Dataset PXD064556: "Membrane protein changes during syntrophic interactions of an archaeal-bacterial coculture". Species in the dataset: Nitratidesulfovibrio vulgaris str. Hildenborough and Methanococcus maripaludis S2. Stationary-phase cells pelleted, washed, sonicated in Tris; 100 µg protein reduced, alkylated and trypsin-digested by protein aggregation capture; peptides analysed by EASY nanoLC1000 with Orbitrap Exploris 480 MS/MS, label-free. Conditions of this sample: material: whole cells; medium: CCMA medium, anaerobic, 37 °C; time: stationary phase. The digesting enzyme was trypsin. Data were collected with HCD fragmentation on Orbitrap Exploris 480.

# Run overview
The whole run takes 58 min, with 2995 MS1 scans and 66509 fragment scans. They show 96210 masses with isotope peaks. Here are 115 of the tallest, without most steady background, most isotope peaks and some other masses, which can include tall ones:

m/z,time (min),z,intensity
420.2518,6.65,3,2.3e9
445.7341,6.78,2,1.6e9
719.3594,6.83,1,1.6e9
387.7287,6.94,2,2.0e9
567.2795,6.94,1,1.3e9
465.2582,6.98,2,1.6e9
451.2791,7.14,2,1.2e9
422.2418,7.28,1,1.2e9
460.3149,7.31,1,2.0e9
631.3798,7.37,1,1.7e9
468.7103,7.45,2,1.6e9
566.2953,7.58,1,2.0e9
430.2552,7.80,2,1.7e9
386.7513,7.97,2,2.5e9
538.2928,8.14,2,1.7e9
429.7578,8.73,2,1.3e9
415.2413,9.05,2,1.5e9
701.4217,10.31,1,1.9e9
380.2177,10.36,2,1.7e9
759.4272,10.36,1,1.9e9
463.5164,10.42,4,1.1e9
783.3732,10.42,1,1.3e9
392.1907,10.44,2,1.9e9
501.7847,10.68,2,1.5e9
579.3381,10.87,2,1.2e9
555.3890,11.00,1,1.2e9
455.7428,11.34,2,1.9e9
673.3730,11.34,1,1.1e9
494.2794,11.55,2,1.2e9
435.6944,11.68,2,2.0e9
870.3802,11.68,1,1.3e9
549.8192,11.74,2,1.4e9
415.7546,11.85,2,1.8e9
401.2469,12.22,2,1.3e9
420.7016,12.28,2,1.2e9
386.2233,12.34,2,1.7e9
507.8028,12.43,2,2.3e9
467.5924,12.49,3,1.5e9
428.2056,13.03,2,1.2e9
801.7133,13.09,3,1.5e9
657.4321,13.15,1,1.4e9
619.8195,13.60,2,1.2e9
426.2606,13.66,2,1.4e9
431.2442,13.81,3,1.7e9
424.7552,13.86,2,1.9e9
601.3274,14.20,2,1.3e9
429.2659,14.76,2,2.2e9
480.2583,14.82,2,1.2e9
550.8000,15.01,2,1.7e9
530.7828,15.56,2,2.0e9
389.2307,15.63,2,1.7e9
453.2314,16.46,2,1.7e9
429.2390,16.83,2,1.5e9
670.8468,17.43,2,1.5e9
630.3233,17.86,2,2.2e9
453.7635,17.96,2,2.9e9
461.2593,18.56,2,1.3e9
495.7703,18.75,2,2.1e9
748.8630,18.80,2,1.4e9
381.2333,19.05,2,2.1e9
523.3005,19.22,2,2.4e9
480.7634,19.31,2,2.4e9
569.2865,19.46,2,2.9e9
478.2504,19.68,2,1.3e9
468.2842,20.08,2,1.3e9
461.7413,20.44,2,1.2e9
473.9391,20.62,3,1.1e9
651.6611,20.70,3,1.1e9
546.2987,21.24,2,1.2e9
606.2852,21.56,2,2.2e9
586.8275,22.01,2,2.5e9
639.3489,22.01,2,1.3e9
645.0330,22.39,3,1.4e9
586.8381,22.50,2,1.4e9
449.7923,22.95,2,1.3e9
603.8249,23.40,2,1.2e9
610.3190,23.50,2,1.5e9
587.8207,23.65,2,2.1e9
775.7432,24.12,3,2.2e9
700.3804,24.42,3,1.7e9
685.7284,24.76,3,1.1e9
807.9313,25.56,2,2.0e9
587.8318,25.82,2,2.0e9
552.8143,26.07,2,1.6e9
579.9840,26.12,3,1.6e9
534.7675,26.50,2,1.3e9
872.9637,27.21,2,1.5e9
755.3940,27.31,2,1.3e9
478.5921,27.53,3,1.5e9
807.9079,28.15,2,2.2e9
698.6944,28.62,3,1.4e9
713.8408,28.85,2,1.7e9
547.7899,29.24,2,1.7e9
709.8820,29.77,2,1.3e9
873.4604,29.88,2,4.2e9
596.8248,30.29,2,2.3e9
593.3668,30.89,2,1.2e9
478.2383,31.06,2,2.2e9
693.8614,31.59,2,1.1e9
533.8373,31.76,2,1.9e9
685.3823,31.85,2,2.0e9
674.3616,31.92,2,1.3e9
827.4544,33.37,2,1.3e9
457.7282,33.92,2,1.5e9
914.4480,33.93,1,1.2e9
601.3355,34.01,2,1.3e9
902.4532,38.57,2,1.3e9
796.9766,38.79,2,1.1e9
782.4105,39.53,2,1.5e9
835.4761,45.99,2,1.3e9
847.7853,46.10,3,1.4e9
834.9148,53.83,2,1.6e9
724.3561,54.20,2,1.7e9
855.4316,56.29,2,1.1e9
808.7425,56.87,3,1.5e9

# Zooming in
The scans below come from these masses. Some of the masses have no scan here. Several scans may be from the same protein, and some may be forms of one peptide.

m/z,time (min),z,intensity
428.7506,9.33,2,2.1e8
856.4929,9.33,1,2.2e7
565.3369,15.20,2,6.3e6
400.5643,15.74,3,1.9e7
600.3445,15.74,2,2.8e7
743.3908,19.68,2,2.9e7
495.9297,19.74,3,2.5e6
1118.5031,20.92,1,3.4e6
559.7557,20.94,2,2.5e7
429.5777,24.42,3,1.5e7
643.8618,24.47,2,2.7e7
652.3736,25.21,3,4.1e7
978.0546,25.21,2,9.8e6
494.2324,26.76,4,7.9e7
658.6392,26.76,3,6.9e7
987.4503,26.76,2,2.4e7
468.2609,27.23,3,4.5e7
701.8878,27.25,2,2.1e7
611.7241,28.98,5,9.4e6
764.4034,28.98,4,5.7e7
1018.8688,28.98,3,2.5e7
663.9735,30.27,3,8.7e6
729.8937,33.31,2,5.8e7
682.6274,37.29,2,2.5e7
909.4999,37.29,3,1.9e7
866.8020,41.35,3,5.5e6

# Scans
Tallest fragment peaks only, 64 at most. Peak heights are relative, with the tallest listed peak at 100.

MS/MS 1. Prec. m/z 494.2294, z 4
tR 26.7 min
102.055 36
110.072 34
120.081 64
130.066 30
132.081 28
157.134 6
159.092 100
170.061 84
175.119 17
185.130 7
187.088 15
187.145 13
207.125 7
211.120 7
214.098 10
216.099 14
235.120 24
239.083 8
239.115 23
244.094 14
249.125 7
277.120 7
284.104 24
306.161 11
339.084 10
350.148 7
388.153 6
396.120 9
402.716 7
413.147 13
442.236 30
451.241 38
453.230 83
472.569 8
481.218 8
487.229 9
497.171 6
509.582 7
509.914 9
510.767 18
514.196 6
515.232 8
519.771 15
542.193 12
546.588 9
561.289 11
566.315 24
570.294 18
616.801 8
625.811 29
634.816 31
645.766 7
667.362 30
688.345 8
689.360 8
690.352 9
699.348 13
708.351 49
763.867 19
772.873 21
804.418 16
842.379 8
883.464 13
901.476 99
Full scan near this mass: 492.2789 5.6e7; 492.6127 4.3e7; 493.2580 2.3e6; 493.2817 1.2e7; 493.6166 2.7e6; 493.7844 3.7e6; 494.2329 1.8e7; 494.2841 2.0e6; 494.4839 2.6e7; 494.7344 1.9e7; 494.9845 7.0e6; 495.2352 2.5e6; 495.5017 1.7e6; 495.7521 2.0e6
Likeliest peptide: WNEEFETHPHTIFMR (strong)
Peak identities: 175.119 (y1) | 306.161 (y2) | 453.230 (y3) | 566.315 (y4) | 667.362 (y5) | 804.418 (y6) | 402.716 (y6^2+) | 901.476 (y7) | 451.241 (y7^2+) | 519.771 (y8^2+) | 570.294 (y9^2+) | 634.816 (y10^2+) | 708.351 (y11^2+) | 472.569 (y11^3+) | 772.873 (y12^2+) | 883.464 (y7-H2O) | 442.236 (y7-H2O^2+) | 510.767 (y8-H2O^2+) | 561.289 (y9-H2O^2+) | 625.811 (y10-H2O^2+) | 699.348 (y11-H2O^2+) | 763.867 (y12-H2O^2+) | 284.104 (b2-NH3) | 413.147 (b3-NH3) | 542.193 (b4-NH3) | 645.766 (b10-NH3^2+) | 207.125 (internal HP-CO) | 211.120 (internal TH-CO) | 216.099 (internal NE-CO) | 235.120 (internal HP) | 239.115 (internal TH) | 244.094 (internal NE) | 249.125 (internal EF-CO) | 277.120 (internal EF) | 102.055 (Imm-E) | 110.072 (Imm-H) | 120.081 (Imm-F) | 159.092 (Imm-W)

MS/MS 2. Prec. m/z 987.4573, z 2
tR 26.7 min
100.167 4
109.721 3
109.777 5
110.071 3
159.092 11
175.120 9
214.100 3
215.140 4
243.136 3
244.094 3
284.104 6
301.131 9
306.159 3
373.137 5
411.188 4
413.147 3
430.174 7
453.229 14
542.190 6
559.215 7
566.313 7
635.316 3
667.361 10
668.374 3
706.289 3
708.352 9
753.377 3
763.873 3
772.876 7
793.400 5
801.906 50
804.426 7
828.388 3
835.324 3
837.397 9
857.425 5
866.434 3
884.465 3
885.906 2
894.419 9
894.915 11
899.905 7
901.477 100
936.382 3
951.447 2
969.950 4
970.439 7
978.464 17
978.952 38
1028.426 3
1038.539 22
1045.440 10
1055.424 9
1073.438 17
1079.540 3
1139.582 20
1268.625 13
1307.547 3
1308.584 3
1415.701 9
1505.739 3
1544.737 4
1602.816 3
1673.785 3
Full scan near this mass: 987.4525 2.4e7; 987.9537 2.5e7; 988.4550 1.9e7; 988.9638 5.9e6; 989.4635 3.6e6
Same neutral mass as scan 1, at another charge and at about the same time. Shared peaks include that scan's y2, y3, y4, y5, y6, y7, y11^2+ and y12^2+.
Likeliest peptide: WNEEFETHPHTIFMR (very strong)
Peak identities: 175.120 (y1) | 306.159 (y2) | 453.229 (y3) | 566.313 (y4) | 667.361 (y5) | 804.426 (y6) | 901.477 (y7) | 1038.539 (y8) | 1139.582 (y9) | 1268.625 (y10) | 1415.701 (y11) | 708.352 (y11^2+) | 1544.737 (y12) | 772.876 (y12^2+) | 1673.785 (y13) | 837.397 (y13^2+) | 894.419 (y14^2+) | 301.131 (b2) | 430.174 (b3) | 559.215 (b4) | 706.289 (b5) | 835.324 (b6) | 936.382 (b7) | 1073.438 (b8) | 1307.547 (b10) | 763.873 (y12-H2O^2+) | 828.388 (y13-H2O^2+) | 885.906 (y14-NH3^2+) | 284.104 (b2-NH3) | 413.147 (b3-NH3) | 542.190 (b4-NH3) | 1055.424 (b8-H2O) | 1045.440 (a8) | 978.464 (prec-H2O^2+) | 978.952 (prec-NH3^2+) | 215.140 (internal TI) | 244.094 (internal NE) | 373.137 (internal NEE) | 110.071 (Imm-H) | 159.092 (Imm-W) | 894.915 (y14^2+ 13C)

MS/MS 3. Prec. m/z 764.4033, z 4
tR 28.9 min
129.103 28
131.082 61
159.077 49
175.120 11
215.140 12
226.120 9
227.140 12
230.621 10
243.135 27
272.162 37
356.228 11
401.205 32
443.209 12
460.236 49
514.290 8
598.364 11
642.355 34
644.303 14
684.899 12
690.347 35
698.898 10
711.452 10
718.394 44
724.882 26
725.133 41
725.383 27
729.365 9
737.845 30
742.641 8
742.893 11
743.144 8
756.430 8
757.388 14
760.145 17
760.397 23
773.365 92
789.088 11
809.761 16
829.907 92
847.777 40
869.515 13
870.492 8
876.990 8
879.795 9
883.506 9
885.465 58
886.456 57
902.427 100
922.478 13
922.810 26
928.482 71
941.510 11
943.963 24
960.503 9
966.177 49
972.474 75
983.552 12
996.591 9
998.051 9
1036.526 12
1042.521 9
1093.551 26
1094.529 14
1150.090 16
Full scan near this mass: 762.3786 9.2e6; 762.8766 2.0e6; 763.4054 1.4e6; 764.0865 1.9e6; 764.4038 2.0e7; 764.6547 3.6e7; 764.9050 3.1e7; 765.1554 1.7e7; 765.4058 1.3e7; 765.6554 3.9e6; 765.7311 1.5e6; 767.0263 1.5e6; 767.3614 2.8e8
Likeliest peptide: SALELNKINKGDILAAERTDPDMVPGMR (very strong)
Peak identities: 175.120 (y1) | 460.236 (y4) | 230.621 (y4^2+) | 690.347 (y6) | 902.427 (y8) | 737.845 (y13^2+) | 773.365 (y14^2+) | 829.907 (y15^2+) | 886.456 (y16^2+) | 943.963 (y17^2+) | 972.474 (y18^2+) | 1036.526 (y19^2+) | 1093.551 (y20^2+) | 729.365 (y20^3+) | 1150.090 (y21^2+) | 809.761 (y22^3+) | 847.777 (y23^3+) | 885.465 (y24^3+) | 928.482 (y25^3+) | 966.177 (y26^3+) | 724.882 (y26^4+) | 742.641 (y27^4+) | 159.077 (b2) | 272.162 (b3) | 401.205 (b4) | 514.290 (b5) | 756.430 (b7) | 869.515 (b8) | 983.552 (b9) | 642.355 (b12^2+) | 698.898 (b13^2+) | 718.394 (b20^3+) | 789.088 (b22^3+) | 443.209 (y4-NH3) | 131.082 (a2) | 760.145 (prec-NH3^4+) | 215.140 (internal LE-CO) | 243.135 (internal LE) | 356.228 (internal LNK) | 725.133 (y26^4+ 13C) | 725.383 (y26^4+ 13C2) | 742.893 (y27^4+ 13C) | 743.144 (y27^4+ 13C2) | 760.397 (prec-NH3^4+ 13C)

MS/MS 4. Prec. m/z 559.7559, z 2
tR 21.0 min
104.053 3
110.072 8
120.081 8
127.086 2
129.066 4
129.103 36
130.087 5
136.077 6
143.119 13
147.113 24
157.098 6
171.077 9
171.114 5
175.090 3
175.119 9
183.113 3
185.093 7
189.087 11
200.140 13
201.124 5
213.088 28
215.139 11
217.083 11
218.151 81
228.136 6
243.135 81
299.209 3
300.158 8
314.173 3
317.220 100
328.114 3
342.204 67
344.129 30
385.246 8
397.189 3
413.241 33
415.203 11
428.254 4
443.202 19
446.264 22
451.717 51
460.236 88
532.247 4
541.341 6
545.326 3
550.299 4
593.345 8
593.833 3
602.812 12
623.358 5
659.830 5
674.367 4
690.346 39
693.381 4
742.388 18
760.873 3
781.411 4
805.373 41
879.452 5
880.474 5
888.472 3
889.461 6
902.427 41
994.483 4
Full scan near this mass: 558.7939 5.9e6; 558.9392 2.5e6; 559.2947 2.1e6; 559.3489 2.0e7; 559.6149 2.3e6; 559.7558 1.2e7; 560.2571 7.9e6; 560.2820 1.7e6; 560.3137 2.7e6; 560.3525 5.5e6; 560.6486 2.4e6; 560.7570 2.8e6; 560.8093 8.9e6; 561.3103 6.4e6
Relative to scan 3, this peptide measures about 1936.09 Da lighter. Recurring here: that scan's y1, y4, y6 and y8.
Likeliest peptide: TDPDMVPGMR (very strong)
Peak identities: 175.119 (y1) | 460.236 (y4) | 690.346 (y6) | 805.373 (y7) | 902.427 (y8) | 451.717 (y8^2+) | 217.083 (b2) | 189.087 (a2) | 328.114 (internal DPD) | 344.129 (internal PDM) | 104.053 (Imm-M)

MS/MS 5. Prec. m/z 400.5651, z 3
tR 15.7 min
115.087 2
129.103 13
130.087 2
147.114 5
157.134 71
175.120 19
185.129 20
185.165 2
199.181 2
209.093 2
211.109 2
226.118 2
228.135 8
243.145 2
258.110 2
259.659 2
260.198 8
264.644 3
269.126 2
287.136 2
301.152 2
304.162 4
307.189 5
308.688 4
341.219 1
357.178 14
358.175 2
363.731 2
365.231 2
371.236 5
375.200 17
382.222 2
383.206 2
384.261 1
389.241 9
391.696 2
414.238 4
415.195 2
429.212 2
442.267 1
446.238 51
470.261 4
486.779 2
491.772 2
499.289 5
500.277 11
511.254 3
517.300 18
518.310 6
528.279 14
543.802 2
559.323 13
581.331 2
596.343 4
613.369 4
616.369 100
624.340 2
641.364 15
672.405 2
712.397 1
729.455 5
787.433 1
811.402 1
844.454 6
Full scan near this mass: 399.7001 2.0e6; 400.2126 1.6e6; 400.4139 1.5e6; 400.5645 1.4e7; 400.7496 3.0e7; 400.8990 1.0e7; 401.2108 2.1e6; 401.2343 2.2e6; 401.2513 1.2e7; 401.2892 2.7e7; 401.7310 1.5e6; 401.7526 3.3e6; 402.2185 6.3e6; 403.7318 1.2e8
Likeliest peptide: INKGDILAAER (very strong)
Peak identities: 175.120 (y1) | 304.162 (y2) | 375.200 (y3) | 446.238 (y4) | 559.323 (y5) | 672.405 (y6) | 787.433 (y7) | 844.454 (y8) | 486.779 (y9^2+) | 543.802 (y10^2+) | 228.135 (b2) | 528.279 (b5) | 264.644 (b5^2+) | 641.364 (b6) | 287.136 (y2-NH3) | 358.175 (y3-NH3) | 429.212 (y4-NH3) | 211.109 (b2-NH3) | 511.254 (b5-NH3) | 624.340 (b6-NH3) | 613.369 (a6) | 301.152 (internal KGD) | 414.238 (internal KGDI) | 415.195 (internal NKGD)
Likely interfering peptide: AIVQELK/2 at m/z 400.75, with 147.114 (y1) | 185.129 (b2) | 260.198 (y2) | 389.241 (y3) | 517.300 (y4) | 616.369 (y5) | 729.455 (y6)

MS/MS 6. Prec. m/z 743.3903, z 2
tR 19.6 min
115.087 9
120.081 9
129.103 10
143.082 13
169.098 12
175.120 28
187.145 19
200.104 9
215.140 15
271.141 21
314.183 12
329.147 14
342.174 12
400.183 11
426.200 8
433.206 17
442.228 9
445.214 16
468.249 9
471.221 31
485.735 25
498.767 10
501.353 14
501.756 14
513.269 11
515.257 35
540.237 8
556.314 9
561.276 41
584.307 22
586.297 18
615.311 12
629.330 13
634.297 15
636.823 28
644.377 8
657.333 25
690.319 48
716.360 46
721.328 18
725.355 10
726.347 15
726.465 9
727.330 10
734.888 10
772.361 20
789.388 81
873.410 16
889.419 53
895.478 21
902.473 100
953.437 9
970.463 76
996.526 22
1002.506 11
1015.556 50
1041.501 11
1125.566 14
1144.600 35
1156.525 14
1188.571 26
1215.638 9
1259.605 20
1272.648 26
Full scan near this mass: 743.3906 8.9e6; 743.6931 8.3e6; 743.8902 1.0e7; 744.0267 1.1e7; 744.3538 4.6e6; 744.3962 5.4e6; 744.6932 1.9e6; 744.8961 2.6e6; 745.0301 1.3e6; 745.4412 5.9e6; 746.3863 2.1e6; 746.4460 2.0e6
Likeliest peptide: AAAGAEIIVEGNGASR (very strong)
Peak identities: 175.120 (y1) | 561.276 (y6) | 690.319 (y7) | 789.388 (y8) | 902.473 (y9) | 1015.556 (y10) | 1144.600 (y11) | 1215.638 (y12) | 1272.648 (y13) | 143.082 (b2) | 271.141 (b4) | 342.174 (b5) | 471.221 (b6) | 584.307 (b7) | 772.361 (y8-NH3) | 115.087 (a2) | 314.183 (a5) | 556.314 (a7) | 200.104 (internal AAG) | 329.147 (internal AGAE) | 400.183 (internal VEGN)
Likely interfering peptide: GRFTGDSPALADAPTDAAPERN/3 at m/z 743.69, with 515.257 (y4) | 586.297 (y5) | 634.297 (b6) | 657.333 (y6) | 721.328 (b7) | 873.410 (y8) | 889.419 (b9) | 970.463 (y9) | 1002.506 (b10) | 1041.501 (y10) | 1156.525 (y11) | 1188.571 (b12) | 1259.605 (b13)

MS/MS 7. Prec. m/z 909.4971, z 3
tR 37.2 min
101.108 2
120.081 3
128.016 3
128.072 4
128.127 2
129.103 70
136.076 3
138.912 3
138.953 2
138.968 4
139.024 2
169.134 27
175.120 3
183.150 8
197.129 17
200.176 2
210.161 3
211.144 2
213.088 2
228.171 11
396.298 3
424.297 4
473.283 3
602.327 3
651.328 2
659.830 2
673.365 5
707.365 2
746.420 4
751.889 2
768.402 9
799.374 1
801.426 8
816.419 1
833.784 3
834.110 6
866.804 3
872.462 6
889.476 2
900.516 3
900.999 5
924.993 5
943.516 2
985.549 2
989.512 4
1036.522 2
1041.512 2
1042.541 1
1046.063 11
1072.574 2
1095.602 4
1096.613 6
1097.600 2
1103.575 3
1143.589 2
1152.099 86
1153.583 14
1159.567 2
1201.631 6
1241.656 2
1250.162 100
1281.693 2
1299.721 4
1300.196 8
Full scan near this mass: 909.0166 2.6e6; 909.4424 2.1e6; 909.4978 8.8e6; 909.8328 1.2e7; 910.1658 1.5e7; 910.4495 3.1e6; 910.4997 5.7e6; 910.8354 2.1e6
Likeliest peptide: KVPVPDLEAYRWSLSLAQAEQVAR (very strong)
Peak identities: 175.120 (y1) | 473.283 (y4) | 602.327 (y5) | 673.365 (y6) | 801.426 (y7) | 872.462 (y8) | 985.549 (y9) | 1072.574 (y10) | 889.476 (y15^2+) | 924.993 (y16^2+) | 989.512 (y17^2+) | 1046.063 (y18^2+) | 1103.575 (y19^2+) | 1152.099 (y20^2+) | 1201.631 (y21^2+) | 1250.162 (y22^2+) | 866.804 (y23^3+) | 228.171 (b2) | 424.297 (b4) | 1143.589 (y20-NH3^2+) | 1241.656 (y22-NH3^2+) | 210.161 (b2-H2O) | 211.144 (b2-NH3) | 101.108 (a1) | 200.176 (a2) | 396.298 (a4) | 169.134 (internal VP-CO) | 197.129 (internal VP) | 213.088 (internal PD) | 136.076 (Imm-Y)

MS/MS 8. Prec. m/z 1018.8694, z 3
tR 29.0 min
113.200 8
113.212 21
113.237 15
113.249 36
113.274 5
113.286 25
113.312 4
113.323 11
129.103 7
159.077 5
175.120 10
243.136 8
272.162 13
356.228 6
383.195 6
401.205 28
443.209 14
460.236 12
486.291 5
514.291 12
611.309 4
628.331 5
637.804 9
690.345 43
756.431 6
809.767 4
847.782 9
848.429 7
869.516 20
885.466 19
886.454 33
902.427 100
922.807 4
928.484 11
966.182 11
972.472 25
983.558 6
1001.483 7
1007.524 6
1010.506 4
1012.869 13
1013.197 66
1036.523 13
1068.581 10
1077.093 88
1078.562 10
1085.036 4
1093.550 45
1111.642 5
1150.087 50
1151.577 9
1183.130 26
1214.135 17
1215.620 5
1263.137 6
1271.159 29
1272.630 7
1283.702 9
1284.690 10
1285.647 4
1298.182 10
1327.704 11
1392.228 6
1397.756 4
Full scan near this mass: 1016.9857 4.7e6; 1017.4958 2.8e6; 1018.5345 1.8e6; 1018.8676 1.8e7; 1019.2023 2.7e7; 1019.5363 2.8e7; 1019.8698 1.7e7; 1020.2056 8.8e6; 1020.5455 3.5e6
The same neutral mass as scan 3, in a different charge state and at about the same time. The peaks in common include scan 3's y8, y16^2+, y18^2+, y19^2+, y20^2+, y21^2+, y25^3+ and y26^3+.
Likeliest peptide: SALELNKINKGDILAAERTDPDMVPGMR (very strong)
Peak identities: 175.120 (y1) | 460.236 (y4) | 690.345 (y6) | 902.427 (y8) | 637.804 (y11^2+) | 886.454 (y16^2+) | 972.472 (y18^2+) | 1036.523 (y19^2+) | 1093.550 (y20^2+) | 1150.087 (y21^2+) | 1214.135 (y22^2+) | 1271.159 (y23^2+) | 1327.704 (y24^2+) | 1392.228 (y25^2+) | 928.484 (y25^3+) | 966.182 (y26^3+) | 159.077 (b2) | 272.162 (b3) | 401.205 (b4) | 514.291 (b5) | 628.331 (b6) | 756.431 (b7) | 869.516 (b8) | 983.558 (b9) | 1111.642 (b10) | 1283.702 (b12) | 1077.093 (b20^2+) | 1183.130 (b22^2+) | 1298.182 (b24^2+) | 443.209 (y4-NH3) | 1085.036 (y20-NH3^2+) | 383.195 (b4-H2O) | 611.309 (b6-NH3) | 1068.581 (b20-NH3^2+) | 1012.869 (prec-H2O^3+) | 1013.197 (prec-NH3^3+) | 243.136 (internal LE)

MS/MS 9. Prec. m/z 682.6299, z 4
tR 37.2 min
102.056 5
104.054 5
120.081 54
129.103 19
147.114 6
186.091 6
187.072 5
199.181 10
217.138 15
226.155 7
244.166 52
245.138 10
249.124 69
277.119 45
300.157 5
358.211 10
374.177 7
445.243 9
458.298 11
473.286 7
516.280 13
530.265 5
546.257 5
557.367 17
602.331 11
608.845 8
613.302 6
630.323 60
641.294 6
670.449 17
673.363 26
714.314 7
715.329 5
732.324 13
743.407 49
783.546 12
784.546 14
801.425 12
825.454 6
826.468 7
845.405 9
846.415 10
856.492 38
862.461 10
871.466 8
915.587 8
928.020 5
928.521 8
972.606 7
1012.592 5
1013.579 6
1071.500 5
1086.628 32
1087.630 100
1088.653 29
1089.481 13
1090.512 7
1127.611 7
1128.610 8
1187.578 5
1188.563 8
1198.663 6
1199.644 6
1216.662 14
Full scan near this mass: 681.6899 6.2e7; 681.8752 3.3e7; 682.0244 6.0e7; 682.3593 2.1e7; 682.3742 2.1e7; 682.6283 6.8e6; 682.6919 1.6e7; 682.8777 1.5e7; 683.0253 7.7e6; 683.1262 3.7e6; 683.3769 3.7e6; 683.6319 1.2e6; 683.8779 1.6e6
Likeliest peptide: KVPVPDLEAYRWSLSLAQAEQVAR picked at isotope +1 (moderate)
Peak identities: 473.286 (y4) | 602.331 (y5) | 673.363 (y6) | 801.425 (y7) | 871.466 (b15^2+) | 928.020 (b16^2+) | 1127.611 (b20^2+) | 862.461 (b15-H2O^2+) | 102.056 (Imm-E) | 928.521 (b16^2+ 13C)

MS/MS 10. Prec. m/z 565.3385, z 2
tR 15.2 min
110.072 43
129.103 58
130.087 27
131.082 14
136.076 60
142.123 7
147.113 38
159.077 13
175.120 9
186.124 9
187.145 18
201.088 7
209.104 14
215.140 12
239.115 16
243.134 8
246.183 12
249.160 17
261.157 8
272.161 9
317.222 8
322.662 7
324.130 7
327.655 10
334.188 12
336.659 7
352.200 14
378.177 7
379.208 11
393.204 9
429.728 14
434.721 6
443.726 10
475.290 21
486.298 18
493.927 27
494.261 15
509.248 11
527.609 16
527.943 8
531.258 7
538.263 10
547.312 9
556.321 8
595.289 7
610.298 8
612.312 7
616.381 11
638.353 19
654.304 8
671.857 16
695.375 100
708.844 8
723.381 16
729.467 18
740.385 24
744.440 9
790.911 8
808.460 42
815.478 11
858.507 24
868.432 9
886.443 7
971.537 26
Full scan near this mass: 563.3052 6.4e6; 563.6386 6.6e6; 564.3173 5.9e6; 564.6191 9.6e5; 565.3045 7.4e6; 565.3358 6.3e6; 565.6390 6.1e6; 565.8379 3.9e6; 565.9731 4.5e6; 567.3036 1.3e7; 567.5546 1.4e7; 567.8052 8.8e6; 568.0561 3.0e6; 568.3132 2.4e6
Likeliest peptide: SALELNKINK (very strong)
Peak identities: 147.113 (y1) | 261.157 (y2) | 616.381 (y5) | 729.467 (y6) | 858.507 (y7) | 486.298 (y8^2+) | 159.077 (b2) | 272.161 (b3) | 129.103 (y1-H2O) | 130.087 (y1-NH3) | 131.082 (a2)
Likely interfering peptide: ITHADGKYLGYGTAVK/3 at m/z 565.30, with 215.140 (b2) | 246.183 (y2) | 317.222 (y3) | 352.200 (b3) | 475.290 (y5) | 538.263 (b5) | 595.289 (b6) | 638.353 (y6) | 695.375 (y7) | 723.381 (b7) | 808.460 (y8) | 886.443 (b8)

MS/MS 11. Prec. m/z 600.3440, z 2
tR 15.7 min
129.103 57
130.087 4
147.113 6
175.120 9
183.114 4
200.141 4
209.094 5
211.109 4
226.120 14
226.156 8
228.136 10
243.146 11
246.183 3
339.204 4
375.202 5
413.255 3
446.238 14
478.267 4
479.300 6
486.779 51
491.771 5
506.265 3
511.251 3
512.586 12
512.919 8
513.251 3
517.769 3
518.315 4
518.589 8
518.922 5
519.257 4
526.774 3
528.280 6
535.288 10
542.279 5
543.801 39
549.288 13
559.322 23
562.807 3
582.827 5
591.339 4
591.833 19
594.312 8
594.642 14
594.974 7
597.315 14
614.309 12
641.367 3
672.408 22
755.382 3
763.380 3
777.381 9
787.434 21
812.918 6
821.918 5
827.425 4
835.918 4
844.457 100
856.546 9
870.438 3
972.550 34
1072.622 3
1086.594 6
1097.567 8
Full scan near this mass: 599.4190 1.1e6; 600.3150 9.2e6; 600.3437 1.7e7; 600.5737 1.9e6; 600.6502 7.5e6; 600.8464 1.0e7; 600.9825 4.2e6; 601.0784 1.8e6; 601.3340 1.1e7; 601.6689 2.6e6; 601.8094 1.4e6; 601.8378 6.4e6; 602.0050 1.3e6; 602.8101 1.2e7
The same neutral mass as scan 5, at another charge and at about the same time. Shared peaks include that scan's y3, y4, y5, y6, y7, y8, y9^2+ and y10^2+.
Likeliest peptide: INKGDILAAER (very strong)
Peak identities: 175.120 (y1) | 375.202 (y3) | 446.238 (y4) | 559.322 (y5) | 672.408 (y6) | 787.434 (y7) | 844.457 (y8) | 972.550 (y9) | 486.779 (y9^2+) | 1086.594 (y10) | 543.801 (y10^2+) | 228.136 (b2) | 413.255 (b4) | 528.280 (b5) | 641.367 (b6) | 827.425 (y8-NH3) | 478.267 (y9-NH3^2+) | 535.288 (y10-NH3^2+) | 211.109 (b2-NH3) | 339.204 (b3-NH3) | 511.251 (b5-NH3) | 200.141 (a2) | 591.339 (prec-H2O^2+) | 591.833 (prec-NH3^2+) | 243.146 (internal NK)

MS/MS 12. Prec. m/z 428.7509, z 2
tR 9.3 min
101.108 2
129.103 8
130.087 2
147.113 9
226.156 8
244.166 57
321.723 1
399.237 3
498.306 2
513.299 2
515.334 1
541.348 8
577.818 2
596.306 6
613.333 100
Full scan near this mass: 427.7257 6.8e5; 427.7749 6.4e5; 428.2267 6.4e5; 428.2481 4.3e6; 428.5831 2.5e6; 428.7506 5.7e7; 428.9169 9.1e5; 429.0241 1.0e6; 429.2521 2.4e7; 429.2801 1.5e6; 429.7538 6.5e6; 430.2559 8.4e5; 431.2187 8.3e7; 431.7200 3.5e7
Likeliest peptide: RLEVDPK (very strong)
Peak identities: 147.113 (y1) | 244.166 (y2) | 399.237 (b3) | 498.306 (b4) | 613.333 (b5) | 129.103 (y1-H2O) | 130.087 (y1-NH3) | 226.156 (y2-H2O) | 596.306 (b5-NH3) | 101.108 (Imm-K)

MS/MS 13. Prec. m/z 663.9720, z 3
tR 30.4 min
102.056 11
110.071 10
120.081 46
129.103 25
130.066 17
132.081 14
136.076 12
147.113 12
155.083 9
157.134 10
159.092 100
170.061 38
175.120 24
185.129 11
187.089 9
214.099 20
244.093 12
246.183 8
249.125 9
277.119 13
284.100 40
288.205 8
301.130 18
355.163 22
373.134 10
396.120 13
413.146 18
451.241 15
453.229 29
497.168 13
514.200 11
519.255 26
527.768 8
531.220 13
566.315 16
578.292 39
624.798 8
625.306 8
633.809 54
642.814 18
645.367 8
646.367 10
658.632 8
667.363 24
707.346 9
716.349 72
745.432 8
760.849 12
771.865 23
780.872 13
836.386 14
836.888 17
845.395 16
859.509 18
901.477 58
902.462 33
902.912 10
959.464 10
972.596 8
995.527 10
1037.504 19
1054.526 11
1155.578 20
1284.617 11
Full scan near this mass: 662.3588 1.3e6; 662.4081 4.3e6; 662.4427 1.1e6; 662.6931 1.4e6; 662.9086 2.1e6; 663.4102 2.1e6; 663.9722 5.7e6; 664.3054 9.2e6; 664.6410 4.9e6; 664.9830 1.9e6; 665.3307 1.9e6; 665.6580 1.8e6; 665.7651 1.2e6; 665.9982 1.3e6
Relative to scan 2, this peptide measures about 15.99 Da heavier. The peaks in common include scan 2's b2, y1, y3, y4, y5 and y7. Moved by the same mass, divided by the ion's charge: scan 2's y8 to 1054.526, y9 to 1155.578, y10 to 1284.617, y11^2+ to 716.349, y12^2+ to 780.872.
Likeliest peptide: WNEEFETH[Oxidation]PHTIFMR (very strong)
Peak identities: 175.120 (y1) | 453.229 (y3) | 566.315 (y4) | 667.363 (y5) | 901.477 (y7) | 451.241 (y7^2+) | 1054.526 (y8) | 527.768 (y8^2+) | 1155.578 (y9) | 578.292 (y9^2+) | 1284.617 (y10) | 642.814 (y10^2+) | 716.349 (y11^2+) | 780.872 (y12^2+) | 845.395 (y13^2+) | 301.130 (b2) | 1037.504 (y8-NH3) | 519.255 (y8-NH3^2+) | 633.809 (y10-H2O^2+) | 707.346 (y11-H2O^2+) | 771.865 (y12-H2O^2+) | 836.386 (y13-H2O^2+) | 413.146 (b3-NH3) | 244.093 (internal NE) | 249.125 (internal EF-CO) | 277.119 (internal EF) | 373.134 (internal NEE) | 531.220 (internal FETH[Oxidation]) | 102.056 (Imm-E) | 110.071 (Imm-H) | 120.081 (Imm-F) | 159.092 (Imm-W) | 836.888 (y13-H2O^2+ 13C)

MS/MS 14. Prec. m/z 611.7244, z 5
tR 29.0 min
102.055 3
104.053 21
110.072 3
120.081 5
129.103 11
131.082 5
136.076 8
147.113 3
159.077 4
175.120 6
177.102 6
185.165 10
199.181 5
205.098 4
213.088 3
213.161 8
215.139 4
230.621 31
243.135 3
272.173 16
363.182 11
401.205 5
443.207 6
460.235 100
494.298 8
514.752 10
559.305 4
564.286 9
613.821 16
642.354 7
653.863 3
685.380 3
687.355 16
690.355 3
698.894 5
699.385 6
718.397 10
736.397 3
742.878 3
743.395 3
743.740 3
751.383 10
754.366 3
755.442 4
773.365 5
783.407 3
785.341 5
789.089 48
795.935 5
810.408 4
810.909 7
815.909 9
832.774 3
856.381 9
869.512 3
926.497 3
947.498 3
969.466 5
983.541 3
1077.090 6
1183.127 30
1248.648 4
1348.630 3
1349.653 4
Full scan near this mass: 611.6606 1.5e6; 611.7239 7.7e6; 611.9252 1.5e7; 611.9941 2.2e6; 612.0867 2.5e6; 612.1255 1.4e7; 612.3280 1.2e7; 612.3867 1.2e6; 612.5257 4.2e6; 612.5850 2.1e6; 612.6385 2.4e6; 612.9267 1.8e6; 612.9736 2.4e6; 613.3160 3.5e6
Same neutral mass as scan 8, in a different charge state and at about the same time. Recurring here: that scan's b2, b4, b8, b20^2+, b22^2+, y1 and y4.
Likeliest peptide: SALELNKINKGDILAAERTDPDMVPGMR (strong)
Peak identities: 175.120 (y1) | 363.182 (y3) | 460.235 (y4) | 230.621 (y4^2+) | 559.305 (y5) | 773.365 (y14^2+) | 159.077 (b2) | 401.205 (b4) | 869.512 (b8) | 642.354 (b12^2+) | 698.894 (b13^2+) | 755.442 (b14^2+) | 1077.090 (b20^2+) | 718.397 (b20^3+) | 1183.127 (b22^2+) | 789.089 (b22^3+) | 1248.648 (b23^2+) | 832.774 (b23^3+) | 443.207 (y4-NH3) | 131.082 (a2) | 213.088 (internal DP) | 215.139 (internal LE-CO) | 243.135 (internal LE) | 102.055 (Imm-E) | 104.053 (Imm-M)

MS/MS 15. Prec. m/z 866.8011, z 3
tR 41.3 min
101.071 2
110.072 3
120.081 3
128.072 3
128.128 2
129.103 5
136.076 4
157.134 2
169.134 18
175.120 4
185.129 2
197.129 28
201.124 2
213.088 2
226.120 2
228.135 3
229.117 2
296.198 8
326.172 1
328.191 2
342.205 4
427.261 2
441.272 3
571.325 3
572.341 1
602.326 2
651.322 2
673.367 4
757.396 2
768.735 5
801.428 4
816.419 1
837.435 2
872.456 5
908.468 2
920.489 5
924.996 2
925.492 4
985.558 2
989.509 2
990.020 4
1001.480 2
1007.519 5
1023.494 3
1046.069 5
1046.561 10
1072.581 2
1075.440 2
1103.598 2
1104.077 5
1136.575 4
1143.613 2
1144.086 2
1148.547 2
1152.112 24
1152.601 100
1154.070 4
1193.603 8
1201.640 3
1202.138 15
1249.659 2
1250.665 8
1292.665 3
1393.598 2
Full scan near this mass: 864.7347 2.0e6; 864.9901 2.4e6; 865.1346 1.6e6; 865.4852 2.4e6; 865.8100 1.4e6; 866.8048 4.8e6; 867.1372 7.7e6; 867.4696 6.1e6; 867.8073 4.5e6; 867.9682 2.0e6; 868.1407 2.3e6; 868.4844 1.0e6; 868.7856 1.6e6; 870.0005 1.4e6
Compared with scan 7, the neutral mass is about 128.09 Da lighter. The peaks in common include that scan's y8, y9, y10, y16^2+, y17^2+, y18^2+, y20^2+ and y21^2+.
Likeliest peptide: VPVPDLEAYRWSLSLAQAEQVAR (very strong)
Peak identities: 175.120 (y1) | 602.326 (y5) | 673.367 (y6) | 801.428 (y7) | 872.456 (y8) | 985.558 (y9) | 1072.581 (y10) | 924.996 (y16^2+) | 989.509 (y17^2+) | 1046.069 (y18^2+) | 1152.112 (y20^2+) | 1201.640 (y21^2+) | 197.129 (b2) | 296.198 (b3) | 990.020 (b18-H2O^2+) | 169.134 (a2) | 326.172 (internal PDL) | 101.071 (Imm-Q) | 136.076 (Imm-Y) | 925.492 (y16^2+ 13C) | 1046.561 (y18^2+ 13C)
Likely interfering peptide: IDIVVWSPEIATYAR/2 at m/z 866.97, with 342.205 (b3) | 441.272 (b4) | 920.489 (y8) | 1007.519 (y9) | 1193.603 (y10) | 1292.665 (y11)

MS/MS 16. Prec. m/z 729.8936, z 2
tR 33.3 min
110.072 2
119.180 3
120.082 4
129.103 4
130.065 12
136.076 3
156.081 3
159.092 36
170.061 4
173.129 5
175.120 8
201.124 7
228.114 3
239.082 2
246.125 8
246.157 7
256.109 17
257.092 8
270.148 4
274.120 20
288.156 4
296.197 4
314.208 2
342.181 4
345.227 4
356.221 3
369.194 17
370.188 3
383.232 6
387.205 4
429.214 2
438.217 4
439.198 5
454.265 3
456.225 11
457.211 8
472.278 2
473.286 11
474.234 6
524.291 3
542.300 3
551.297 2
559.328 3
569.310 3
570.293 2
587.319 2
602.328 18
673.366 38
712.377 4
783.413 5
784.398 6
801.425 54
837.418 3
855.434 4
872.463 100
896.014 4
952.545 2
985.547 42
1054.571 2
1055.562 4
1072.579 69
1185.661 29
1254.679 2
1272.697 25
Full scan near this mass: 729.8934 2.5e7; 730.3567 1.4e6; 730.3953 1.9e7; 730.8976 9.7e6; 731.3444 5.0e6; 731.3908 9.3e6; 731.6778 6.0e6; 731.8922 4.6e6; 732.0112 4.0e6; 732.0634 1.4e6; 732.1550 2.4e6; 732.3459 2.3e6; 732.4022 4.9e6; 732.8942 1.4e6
Compared with scan 15, this peptide measures about 1139.61 Da lighter. The peaks in common include scan 15's y1, y5, y6, y7, y8, y9 and y10.
Likeliest peptide: WSLSLAQAEQVAR (very strong)
Peak identities: 175.120 (y1) | 246.157 (y2) | 345.227 (y3) | 473.286 (y4) | 602.328 (y5) | 673.366 (y6) | 801.425 (y7) | 872.463 (y8) | 985.547 (y9) | 1072.579 (y10) | 1185.661 (y11) | 1272.697 (y12) | 274.120 (b2) | 387.205 (b3) | 474.234 (b4) | 587.319 (b5) | 783.413 (y7-H2O) | 784.398 (y7-NH3) | 855.434 (y8-NH3) | 1054.571 (y10-H2O) | 1055.562 (y10-NH3) | 1254.679 (y12-H2O) | 256.109 (b2-H2O) | 369.194 (b3-H2O) | 456.225 (b4-H2O) | 569.310 (b5-H2O) | 246.125 (a2) | 559.328 (a5) | 173.129 (internal SL-CO) | 201.124 (internal SL) | 270.148 (internal SLS-H2O) | 288.156 (internal SLS) | 296.197 (internal LSL-H2O) | 314.208 (internal LSL) | 159.092 (Imm-W)

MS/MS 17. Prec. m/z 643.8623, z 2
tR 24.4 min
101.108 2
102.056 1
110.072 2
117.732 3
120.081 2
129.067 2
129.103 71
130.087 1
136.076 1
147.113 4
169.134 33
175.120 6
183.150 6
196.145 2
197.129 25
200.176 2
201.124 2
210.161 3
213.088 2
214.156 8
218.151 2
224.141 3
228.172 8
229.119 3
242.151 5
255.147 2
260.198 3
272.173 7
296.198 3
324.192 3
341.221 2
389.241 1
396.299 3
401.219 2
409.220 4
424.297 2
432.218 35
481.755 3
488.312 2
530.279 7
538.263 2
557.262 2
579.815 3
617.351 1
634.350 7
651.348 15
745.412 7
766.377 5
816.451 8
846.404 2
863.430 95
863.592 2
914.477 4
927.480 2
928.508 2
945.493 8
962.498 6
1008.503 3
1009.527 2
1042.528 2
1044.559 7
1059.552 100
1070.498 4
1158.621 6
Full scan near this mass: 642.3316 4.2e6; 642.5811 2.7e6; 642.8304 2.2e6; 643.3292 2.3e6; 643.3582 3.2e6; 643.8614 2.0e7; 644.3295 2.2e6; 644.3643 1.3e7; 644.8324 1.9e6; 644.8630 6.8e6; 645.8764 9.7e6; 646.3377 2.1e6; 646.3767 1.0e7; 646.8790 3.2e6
Relative to scan 7, the neutral mass is about 1439.76 Da lighter. Shared peaks include scan 7's b2, b4 and y1. Shifted by that mass, divided by the ion's charge: that scan's y20^2+ to 432.218 (y7^2+ here), y21^2+ to 481.755 (y8^2+ here), y22^2+ to 530.279 (y9^2+ here).
Likeliest peptide: KVPVPDLEAYR (very strong)
Peak identities: 175.120 (y1) | 409.220 (y3) | 538.263 (y4) | 651.348 (y5) | 766.377 (y6) | 863.430 (y7) | 432.218 (y7^2+) | 962.498 (y8) | 481.755 (y8^2+) | 1059.552 (y9) | 530.279 (y9^2+) | 1158.621 (y10) | 579.815 (y10^2+) | 228.172 (b2) | 424.297 (b4) | 846.404 (y7-NH3) | 1042.528 (y9-NH3) | 210.161 (b2-H2O) | 101.108 (a1) | 200.176 (a2) | 396.299 (a4) | 169.134 (internal VP-CO) | 197.129 (internal VP) | 201.124 (internal DL-CO) | 213.088 (internal PD) | 229.119 (internal DL) | 296.198 (internal VPV) | 102.056 (Imm-E) | 136.076 (Imm-Y)
Likely interfering peptide: QLVEAGAEVEIK/2 at m/z 643.36, with 147.113 (y1) | 242.151 (b2) | 260.198 (y2) | 341.221 (b3) | 389.241 (y3) | 488.312 (y4) | 617.351 (y5) | 745.412 (y7) | 816.451 (y8) | 945.493 (y9) | 1044.559 (y10)

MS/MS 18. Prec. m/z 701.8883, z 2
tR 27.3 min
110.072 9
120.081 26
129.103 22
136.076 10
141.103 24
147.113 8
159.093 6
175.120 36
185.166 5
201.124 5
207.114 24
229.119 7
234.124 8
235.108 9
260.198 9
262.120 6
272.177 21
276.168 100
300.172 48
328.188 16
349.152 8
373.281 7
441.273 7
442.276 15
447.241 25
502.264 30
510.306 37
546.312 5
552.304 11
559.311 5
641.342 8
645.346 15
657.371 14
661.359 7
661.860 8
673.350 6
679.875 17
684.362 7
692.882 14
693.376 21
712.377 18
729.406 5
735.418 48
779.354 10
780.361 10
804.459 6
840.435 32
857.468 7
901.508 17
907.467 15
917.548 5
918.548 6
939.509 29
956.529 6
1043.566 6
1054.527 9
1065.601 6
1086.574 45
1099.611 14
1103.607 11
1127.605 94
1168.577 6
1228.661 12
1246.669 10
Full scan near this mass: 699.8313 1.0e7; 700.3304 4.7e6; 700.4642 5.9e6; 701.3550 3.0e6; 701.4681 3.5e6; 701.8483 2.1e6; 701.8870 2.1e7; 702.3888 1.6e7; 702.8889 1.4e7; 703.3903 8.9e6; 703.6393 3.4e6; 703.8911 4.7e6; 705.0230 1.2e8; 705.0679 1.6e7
Likeliest peptide: LWFVQARPETR (very strong)
Peak identities: 175.120 (y1) | 276.168 (y2) | 502.264 (y4) | 729.406 (y6) | 857.468 (y7) | 956.529 (y8) | 1103.607 (y9) | 552.304 (y9^2+) | 645.346 (y10^2+) | 300.172 (b2) | 447.241 (b3) | 546.312 (b4) | 901.508 (b7) | 1127.605 (b9) | 1228.661 (b10) | 641.342 (y5-NH3) | 712.377 (y6-NH3) | 840.435 (y7-NH3) | 939.509 (y8-NH3) | 1086.574 (y9-NH3) | 272.177 (a2) | 1099.611 (a9) | 692.882 (prec-H2O^2+) | 693.376 (prec-NH3^2+) | 120.081 (Imm-F) | 159.093 (Imm-W)

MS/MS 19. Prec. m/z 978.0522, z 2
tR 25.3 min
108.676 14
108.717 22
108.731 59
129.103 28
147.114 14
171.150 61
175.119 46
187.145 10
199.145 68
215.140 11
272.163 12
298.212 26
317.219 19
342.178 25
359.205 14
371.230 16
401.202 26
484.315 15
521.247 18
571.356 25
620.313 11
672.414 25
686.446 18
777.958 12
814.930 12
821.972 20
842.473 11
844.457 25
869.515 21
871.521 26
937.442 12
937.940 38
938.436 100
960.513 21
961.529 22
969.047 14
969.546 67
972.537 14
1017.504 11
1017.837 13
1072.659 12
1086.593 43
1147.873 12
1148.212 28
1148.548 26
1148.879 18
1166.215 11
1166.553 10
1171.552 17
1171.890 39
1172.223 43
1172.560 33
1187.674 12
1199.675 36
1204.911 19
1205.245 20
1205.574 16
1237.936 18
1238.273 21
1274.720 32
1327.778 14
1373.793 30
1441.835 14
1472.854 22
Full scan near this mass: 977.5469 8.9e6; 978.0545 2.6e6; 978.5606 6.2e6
Relative to scan 5, the neutral mass is about 755.42 Da heavier. Shared peaks include scan 5's y1, y6 and y8.
Likeliest peptide: SALELNKINKGDILAAER (very strong)
Peak identities: 175.119 (y1) | 672.414 (y6) | 844.457 (y8) | 972.537 (y9) | 1086.593 (y10) | 1199.675 (y11) | 1327.778 (y12) | 1441.835 (y13) | 777.958 (y14^2+) | 842.473 (y15^2+) | 272.163 (b3) | 401.202 (b4) | 869.515 (b8) | 969.047 (prec-H2O^2+) | 969.546 (prec-NH3^2+) | 298.212 (internal ILA)

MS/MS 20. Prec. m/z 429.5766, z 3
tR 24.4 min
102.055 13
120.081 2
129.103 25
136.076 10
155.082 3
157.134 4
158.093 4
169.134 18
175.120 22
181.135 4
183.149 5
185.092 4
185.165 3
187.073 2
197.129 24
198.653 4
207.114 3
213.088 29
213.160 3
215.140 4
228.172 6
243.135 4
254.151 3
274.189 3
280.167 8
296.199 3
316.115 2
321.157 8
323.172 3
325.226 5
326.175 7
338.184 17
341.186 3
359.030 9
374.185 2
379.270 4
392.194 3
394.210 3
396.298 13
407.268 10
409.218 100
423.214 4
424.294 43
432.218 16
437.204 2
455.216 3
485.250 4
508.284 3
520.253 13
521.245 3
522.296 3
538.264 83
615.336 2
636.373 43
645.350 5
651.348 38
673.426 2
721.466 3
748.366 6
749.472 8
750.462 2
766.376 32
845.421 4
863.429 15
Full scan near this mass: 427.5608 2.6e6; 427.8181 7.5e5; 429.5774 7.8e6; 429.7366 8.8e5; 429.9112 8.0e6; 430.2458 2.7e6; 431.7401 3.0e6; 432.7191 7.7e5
Same neutral mass as scan 17, in a different charge state and at about the same time. Recurring here: scan 17's b4, y1, y3, y4, y5, y6, y7 and y7^2+.
Likeliest peptide: KVPVPDLEAYR (very strong)
Peak identities: 175.120 (y1) | 338.184 (y2) | 409.218 (y3) | 538.264 (y4) | 651.348 (y5) | 326.175 (y5^2+) | 766.376 (y6) | 863.429 (y7) | 432.218 (y7^2+) | 228.172 (b2) | 325.226 (b3) | 424.294 (b4) | 636.373 (b6) | 158.093 (y1-NH3) | 321.157 (y2-NH3) | 392.194 (y3-NH3) | 520.253 (y4-H2O) | 748.366 (y6-H2O) | 845.421 (y7-H2O) | 423.214 (y7-H2O^2+) | 407.268 (b4-NH3) | 396.298 (a4) | 169.134 (internal VP-CO) | 185.092 (internal PD-CO) | 197.129 (internal VP) | 213.088 (internal PD) | 215.140 (internal LE-CO) | 243.135 (internal LE) | 296.199 (internal VPV) | 455.216 (internal PDLE) | 522.296 (internal PVPDL) | 102.055 (Imm-E) | 136.076 (Imm-Y)

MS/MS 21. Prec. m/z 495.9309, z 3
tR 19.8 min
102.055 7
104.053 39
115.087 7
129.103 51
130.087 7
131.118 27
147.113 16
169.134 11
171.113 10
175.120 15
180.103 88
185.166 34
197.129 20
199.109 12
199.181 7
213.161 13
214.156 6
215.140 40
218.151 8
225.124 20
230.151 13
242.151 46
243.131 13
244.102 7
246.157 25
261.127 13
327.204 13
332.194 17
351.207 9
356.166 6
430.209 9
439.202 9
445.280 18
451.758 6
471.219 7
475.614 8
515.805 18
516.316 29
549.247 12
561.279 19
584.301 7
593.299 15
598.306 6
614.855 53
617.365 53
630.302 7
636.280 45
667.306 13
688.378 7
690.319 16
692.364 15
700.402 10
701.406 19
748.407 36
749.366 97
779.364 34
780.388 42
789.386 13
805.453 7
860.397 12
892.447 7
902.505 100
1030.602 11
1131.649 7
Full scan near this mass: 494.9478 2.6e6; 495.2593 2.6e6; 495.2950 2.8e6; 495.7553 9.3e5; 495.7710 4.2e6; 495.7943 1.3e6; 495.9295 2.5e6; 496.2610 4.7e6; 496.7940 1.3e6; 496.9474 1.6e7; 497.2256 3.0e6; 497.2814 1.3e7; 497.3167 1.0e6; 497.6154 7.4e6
Same neutral mass as scan 6, in a different charge state and at about the same time. Shared peaks include scan 6's b6, b7, y1, y6, y7 and y8.
Likeliest peptide: AAAGAEIIVEGNGASR (strong)
Peak identities: 175.120 (y1) | 561.279 (y6) | 690.319 (y7) | 789.386 (y8) | 471.219 (b6) | 584.301 (b7) | 115.087 (a2) | 102.055 (Imm-E)

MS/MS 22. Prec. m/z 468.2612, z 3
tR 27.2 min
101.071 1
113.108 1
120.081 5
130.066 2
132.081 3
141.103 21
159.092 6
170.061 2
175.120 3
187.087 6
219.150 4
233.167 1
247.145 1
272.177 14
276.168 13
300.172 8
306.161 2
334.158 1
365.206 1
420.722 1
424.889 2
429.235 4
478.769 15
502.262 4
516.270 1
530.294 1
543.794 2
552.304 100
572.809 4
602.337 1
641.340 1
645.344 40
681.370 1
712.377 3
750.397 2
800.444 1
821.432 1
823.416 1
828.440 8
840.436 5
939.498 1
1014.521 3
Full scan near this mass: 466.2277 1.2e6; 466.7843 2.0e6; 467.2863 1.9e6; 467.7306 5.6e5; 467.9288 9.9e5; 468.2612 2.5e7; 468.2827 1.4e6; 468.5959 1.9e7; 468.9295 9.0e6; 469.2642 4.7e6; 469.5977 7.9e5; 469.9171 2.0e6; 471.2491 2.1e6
Same neutral mass as scan 18, in a different charge state and at about the same time. The peaks in common include scan 18's b2, y1, y2, y4, y9^2+ and y10^2+.
Likeliest peptide: LWFVQARPETR (very strong)
Peak identities: 175.120 (y1) | 276.168 (y2) | 502.262 (y4) | 365.206 (y6^2+) | 429.235 (y7^2+) | 478.769 (y8^2+) | 552.304 (y9^2+) | 645.344 (y10^2+) | 300.172 (b2) | 641.340 (y5-NH3) | 712.377 (y6-NH3) | 840.436 (y7-NH3) | 420.722 (y7-NH3^2+) | 939.498 (y8-NH3) | 543.794 (y9-NH3^2+) | 272.177 (a2) | 219.150 (internal FV-CO) | 247.145 (internal FV) | 306.161 (internal WF-CO) | 334.158 (internal WF) | 101.071 (Imm-Q) | 120.081 (Imm-F) | 159.092 (Imm-W)

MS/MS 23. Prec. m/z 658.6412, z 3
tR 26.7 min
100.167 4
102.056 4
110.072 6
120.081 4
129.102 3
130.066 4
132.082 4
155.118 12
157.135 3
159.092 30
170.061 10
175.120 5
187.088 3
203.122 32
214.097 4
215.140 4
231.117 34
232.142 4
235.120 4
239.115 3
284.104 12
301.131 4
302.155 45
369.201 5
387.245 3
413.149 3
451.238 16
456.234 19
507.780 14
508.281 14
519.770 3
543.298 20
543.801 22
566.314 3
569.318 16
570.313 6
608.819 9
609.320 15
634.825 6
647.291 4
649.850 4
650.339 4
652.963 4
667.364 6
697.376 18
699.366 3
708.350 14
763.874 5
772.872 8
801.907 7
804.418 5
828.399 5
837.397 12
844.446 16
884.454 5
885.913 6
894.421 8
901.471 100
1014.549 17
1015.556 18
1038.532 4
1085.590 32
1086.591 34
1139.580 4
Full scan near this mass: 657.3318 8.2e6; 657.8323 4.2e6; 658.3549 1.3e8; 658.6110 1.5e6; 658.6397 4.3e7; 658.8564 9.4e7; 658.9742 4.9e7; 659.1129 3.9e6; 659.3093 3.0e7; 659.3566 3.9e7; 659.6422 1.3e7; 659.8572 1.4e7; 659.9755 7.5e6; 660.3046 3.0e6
Same neutral mass as scan 2, at another charge and at about the same time. Recurring here: that scan's y6, y7, y8, y9, y11^2+, y12^2+, y13^2+ and y14^2+.
Likeliest peptide: WNEEFETHPHTIFMR (very strong)
Peak identities: 175.120 (y1) | 566.314 (y4) | 667.364 (y5) | 804.418 (y6) | 901.471 (y7) | 451.238 (y7^2+) | 1038.532 (y8) | 519.770 (y8^2+) | 1139.580 (y9) | 634.825 (y10^2+) | 708.350 (y11^2+) | 772.872 (y12^2+) | 837.397 (y13^2+) | 894.421 (y14^2+) | 301.131 (b2) | 650.339 (y5-NH3) | 884.454 (y7-NH3) | 763.874 (y12-H2O^2+) | 828.399 (y13-H2O^2+) | 885.913 (y14-NH3^2+) | 284.104 (b2-NH3) | 413.149 (b3-NH3) | 652.963 (prec-NH3^3+) | 102.056 (Imm-E) | 110.072 (Imm-H) | 120.081 (Imm-F) | 159.092 (Imm-W)
Likely interfering peptide: VMALGFQLSHGR/2 at m/z 658.36, with 231.117 (b2) | 232.142 (y2) | 302.155 (b3) | 369.201 (y3) | 456.234 (y4) | 569.318 (y5) | 697.376 (y6) | 844.446 (y7) | 1014.549 (y9) | 1085.590 (y10)

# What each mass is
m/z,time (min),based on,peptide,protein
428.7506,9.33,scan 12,RLEVDPK,Phosphoenolpyruvate synthase (Q72B07)
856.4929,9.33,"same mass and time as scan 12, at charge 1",RLEVDPK,Phosphoenolpyruvate synthase (Q72B07)
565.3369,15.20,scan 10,SALELNKINK,Phosphoenolpyruvate synthase (Q72B07)
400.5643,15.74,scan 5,INKGDILAAER,Phosphoenolpyruvate synthase (Q72B07)
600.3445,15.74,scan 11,INKGDILAAER,Phosphoenolpyruvate synthase (Q72B07)
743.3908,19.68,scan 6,AAAGAEIIVEGNGASR,Phosphoenolpyruvate synthase (Q72B07)
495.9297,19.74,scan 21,AAAGAEIIVEGNGASR,Phosphoenolpyruvate synthase (Q72B07)
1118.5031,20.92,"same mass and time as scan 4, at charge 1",TDPDMVPGMR,Phosphoenolpyruvate synthase (Q72B07)
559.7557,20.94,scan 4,TDPDMVPGMR,Phosphoenolpyruvate synthase (Q72B07)
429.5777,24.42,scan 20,KVPVPDLEAYR,Phosphoenolpyruvate synthase (Q72B07)
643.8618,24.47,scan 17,KVPVPDLEAYR,Phosphoenolpyruvate synthase (Q72B07)
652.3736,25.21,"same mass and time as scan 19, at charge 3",SALELNKINKGDILAAER,Phosphoenolpyruvate synthase (Q72B07)
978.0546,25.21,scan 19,SALELNKINKGDILAAER,Phosphoenolpyruvate synthase (Q72B07)
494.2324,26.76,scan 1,WNEEFETHPHTIFMR,Phosphoenolpyruvate synthase (Q72B07)
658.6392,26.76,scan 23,WNEEFETHPHTIFMR,Phosphoenolpyruvate synthase (Q72B07)
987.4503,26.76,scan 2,WNEEFETHPHTIFMR,Phosphoenolpyruvate synthase (Q72B07)
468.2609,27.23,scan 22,LWFVQARPETR,Phosphoenolpyruvate synthase (Q72B07)
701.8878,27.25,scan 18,LWFVQARPETR,Phosphoenolpyruvate synthase (Q72B07)
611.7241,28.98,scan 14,SALELNKINKGDILAAERTDPDMVPGMR,Phosphoenolpyruvate synthase (Q72B07)
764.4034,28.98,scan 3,SALELNKINKGDILAAERTDPDMVPGMR,Phosphoenolpyruvate synthase (Q72B07)
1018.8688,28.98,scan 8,SALELNKINKGDILAAERTDPDMVPGMR,Phosphoenolpyruvate synthase (Q72B07)
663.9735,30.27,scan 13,WNEEFETH[Oxidation]PHTIFMR,Phosphoenolpyruvate synthase (Q72B07)
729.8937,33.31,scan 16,WSLSLAQAEQVAR,Phosphoenolpyruvate synthase (Q72B07)
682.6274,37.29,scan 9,KVPVPDLEAYRWSLSLAQAEQVAR picked at isotope +1 (uncertain),"Phosphoenolpyruvate synthase (Q72B07), if the peptide is right"
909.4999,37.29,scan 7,KVPVPDLEAYRWSLSLAQAEQVAR,Phosphoenolpyruvate synthase (Q72B07)
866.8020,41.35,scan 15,VPVPDLEAYRWSLSLAQAEQVAR,Phosphoenolpyruvate synthase (Q72B07)

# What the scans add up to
- Scans 1, 2, 3, 4, 5, 6, 7, 8, 10, 11, 12, 13, 14, 15, 16, 17, 18, 19, 20, 21, 22 and 23: 13 peptides of Phosphoenolpyruvate synthase (DVU_1833, Q72B07, Nitratidesulfovibrio vulgaris). These scans cover residues 376-399, 425-473 and 485-512 of its 1191 residues. Scan 9 may belong here too.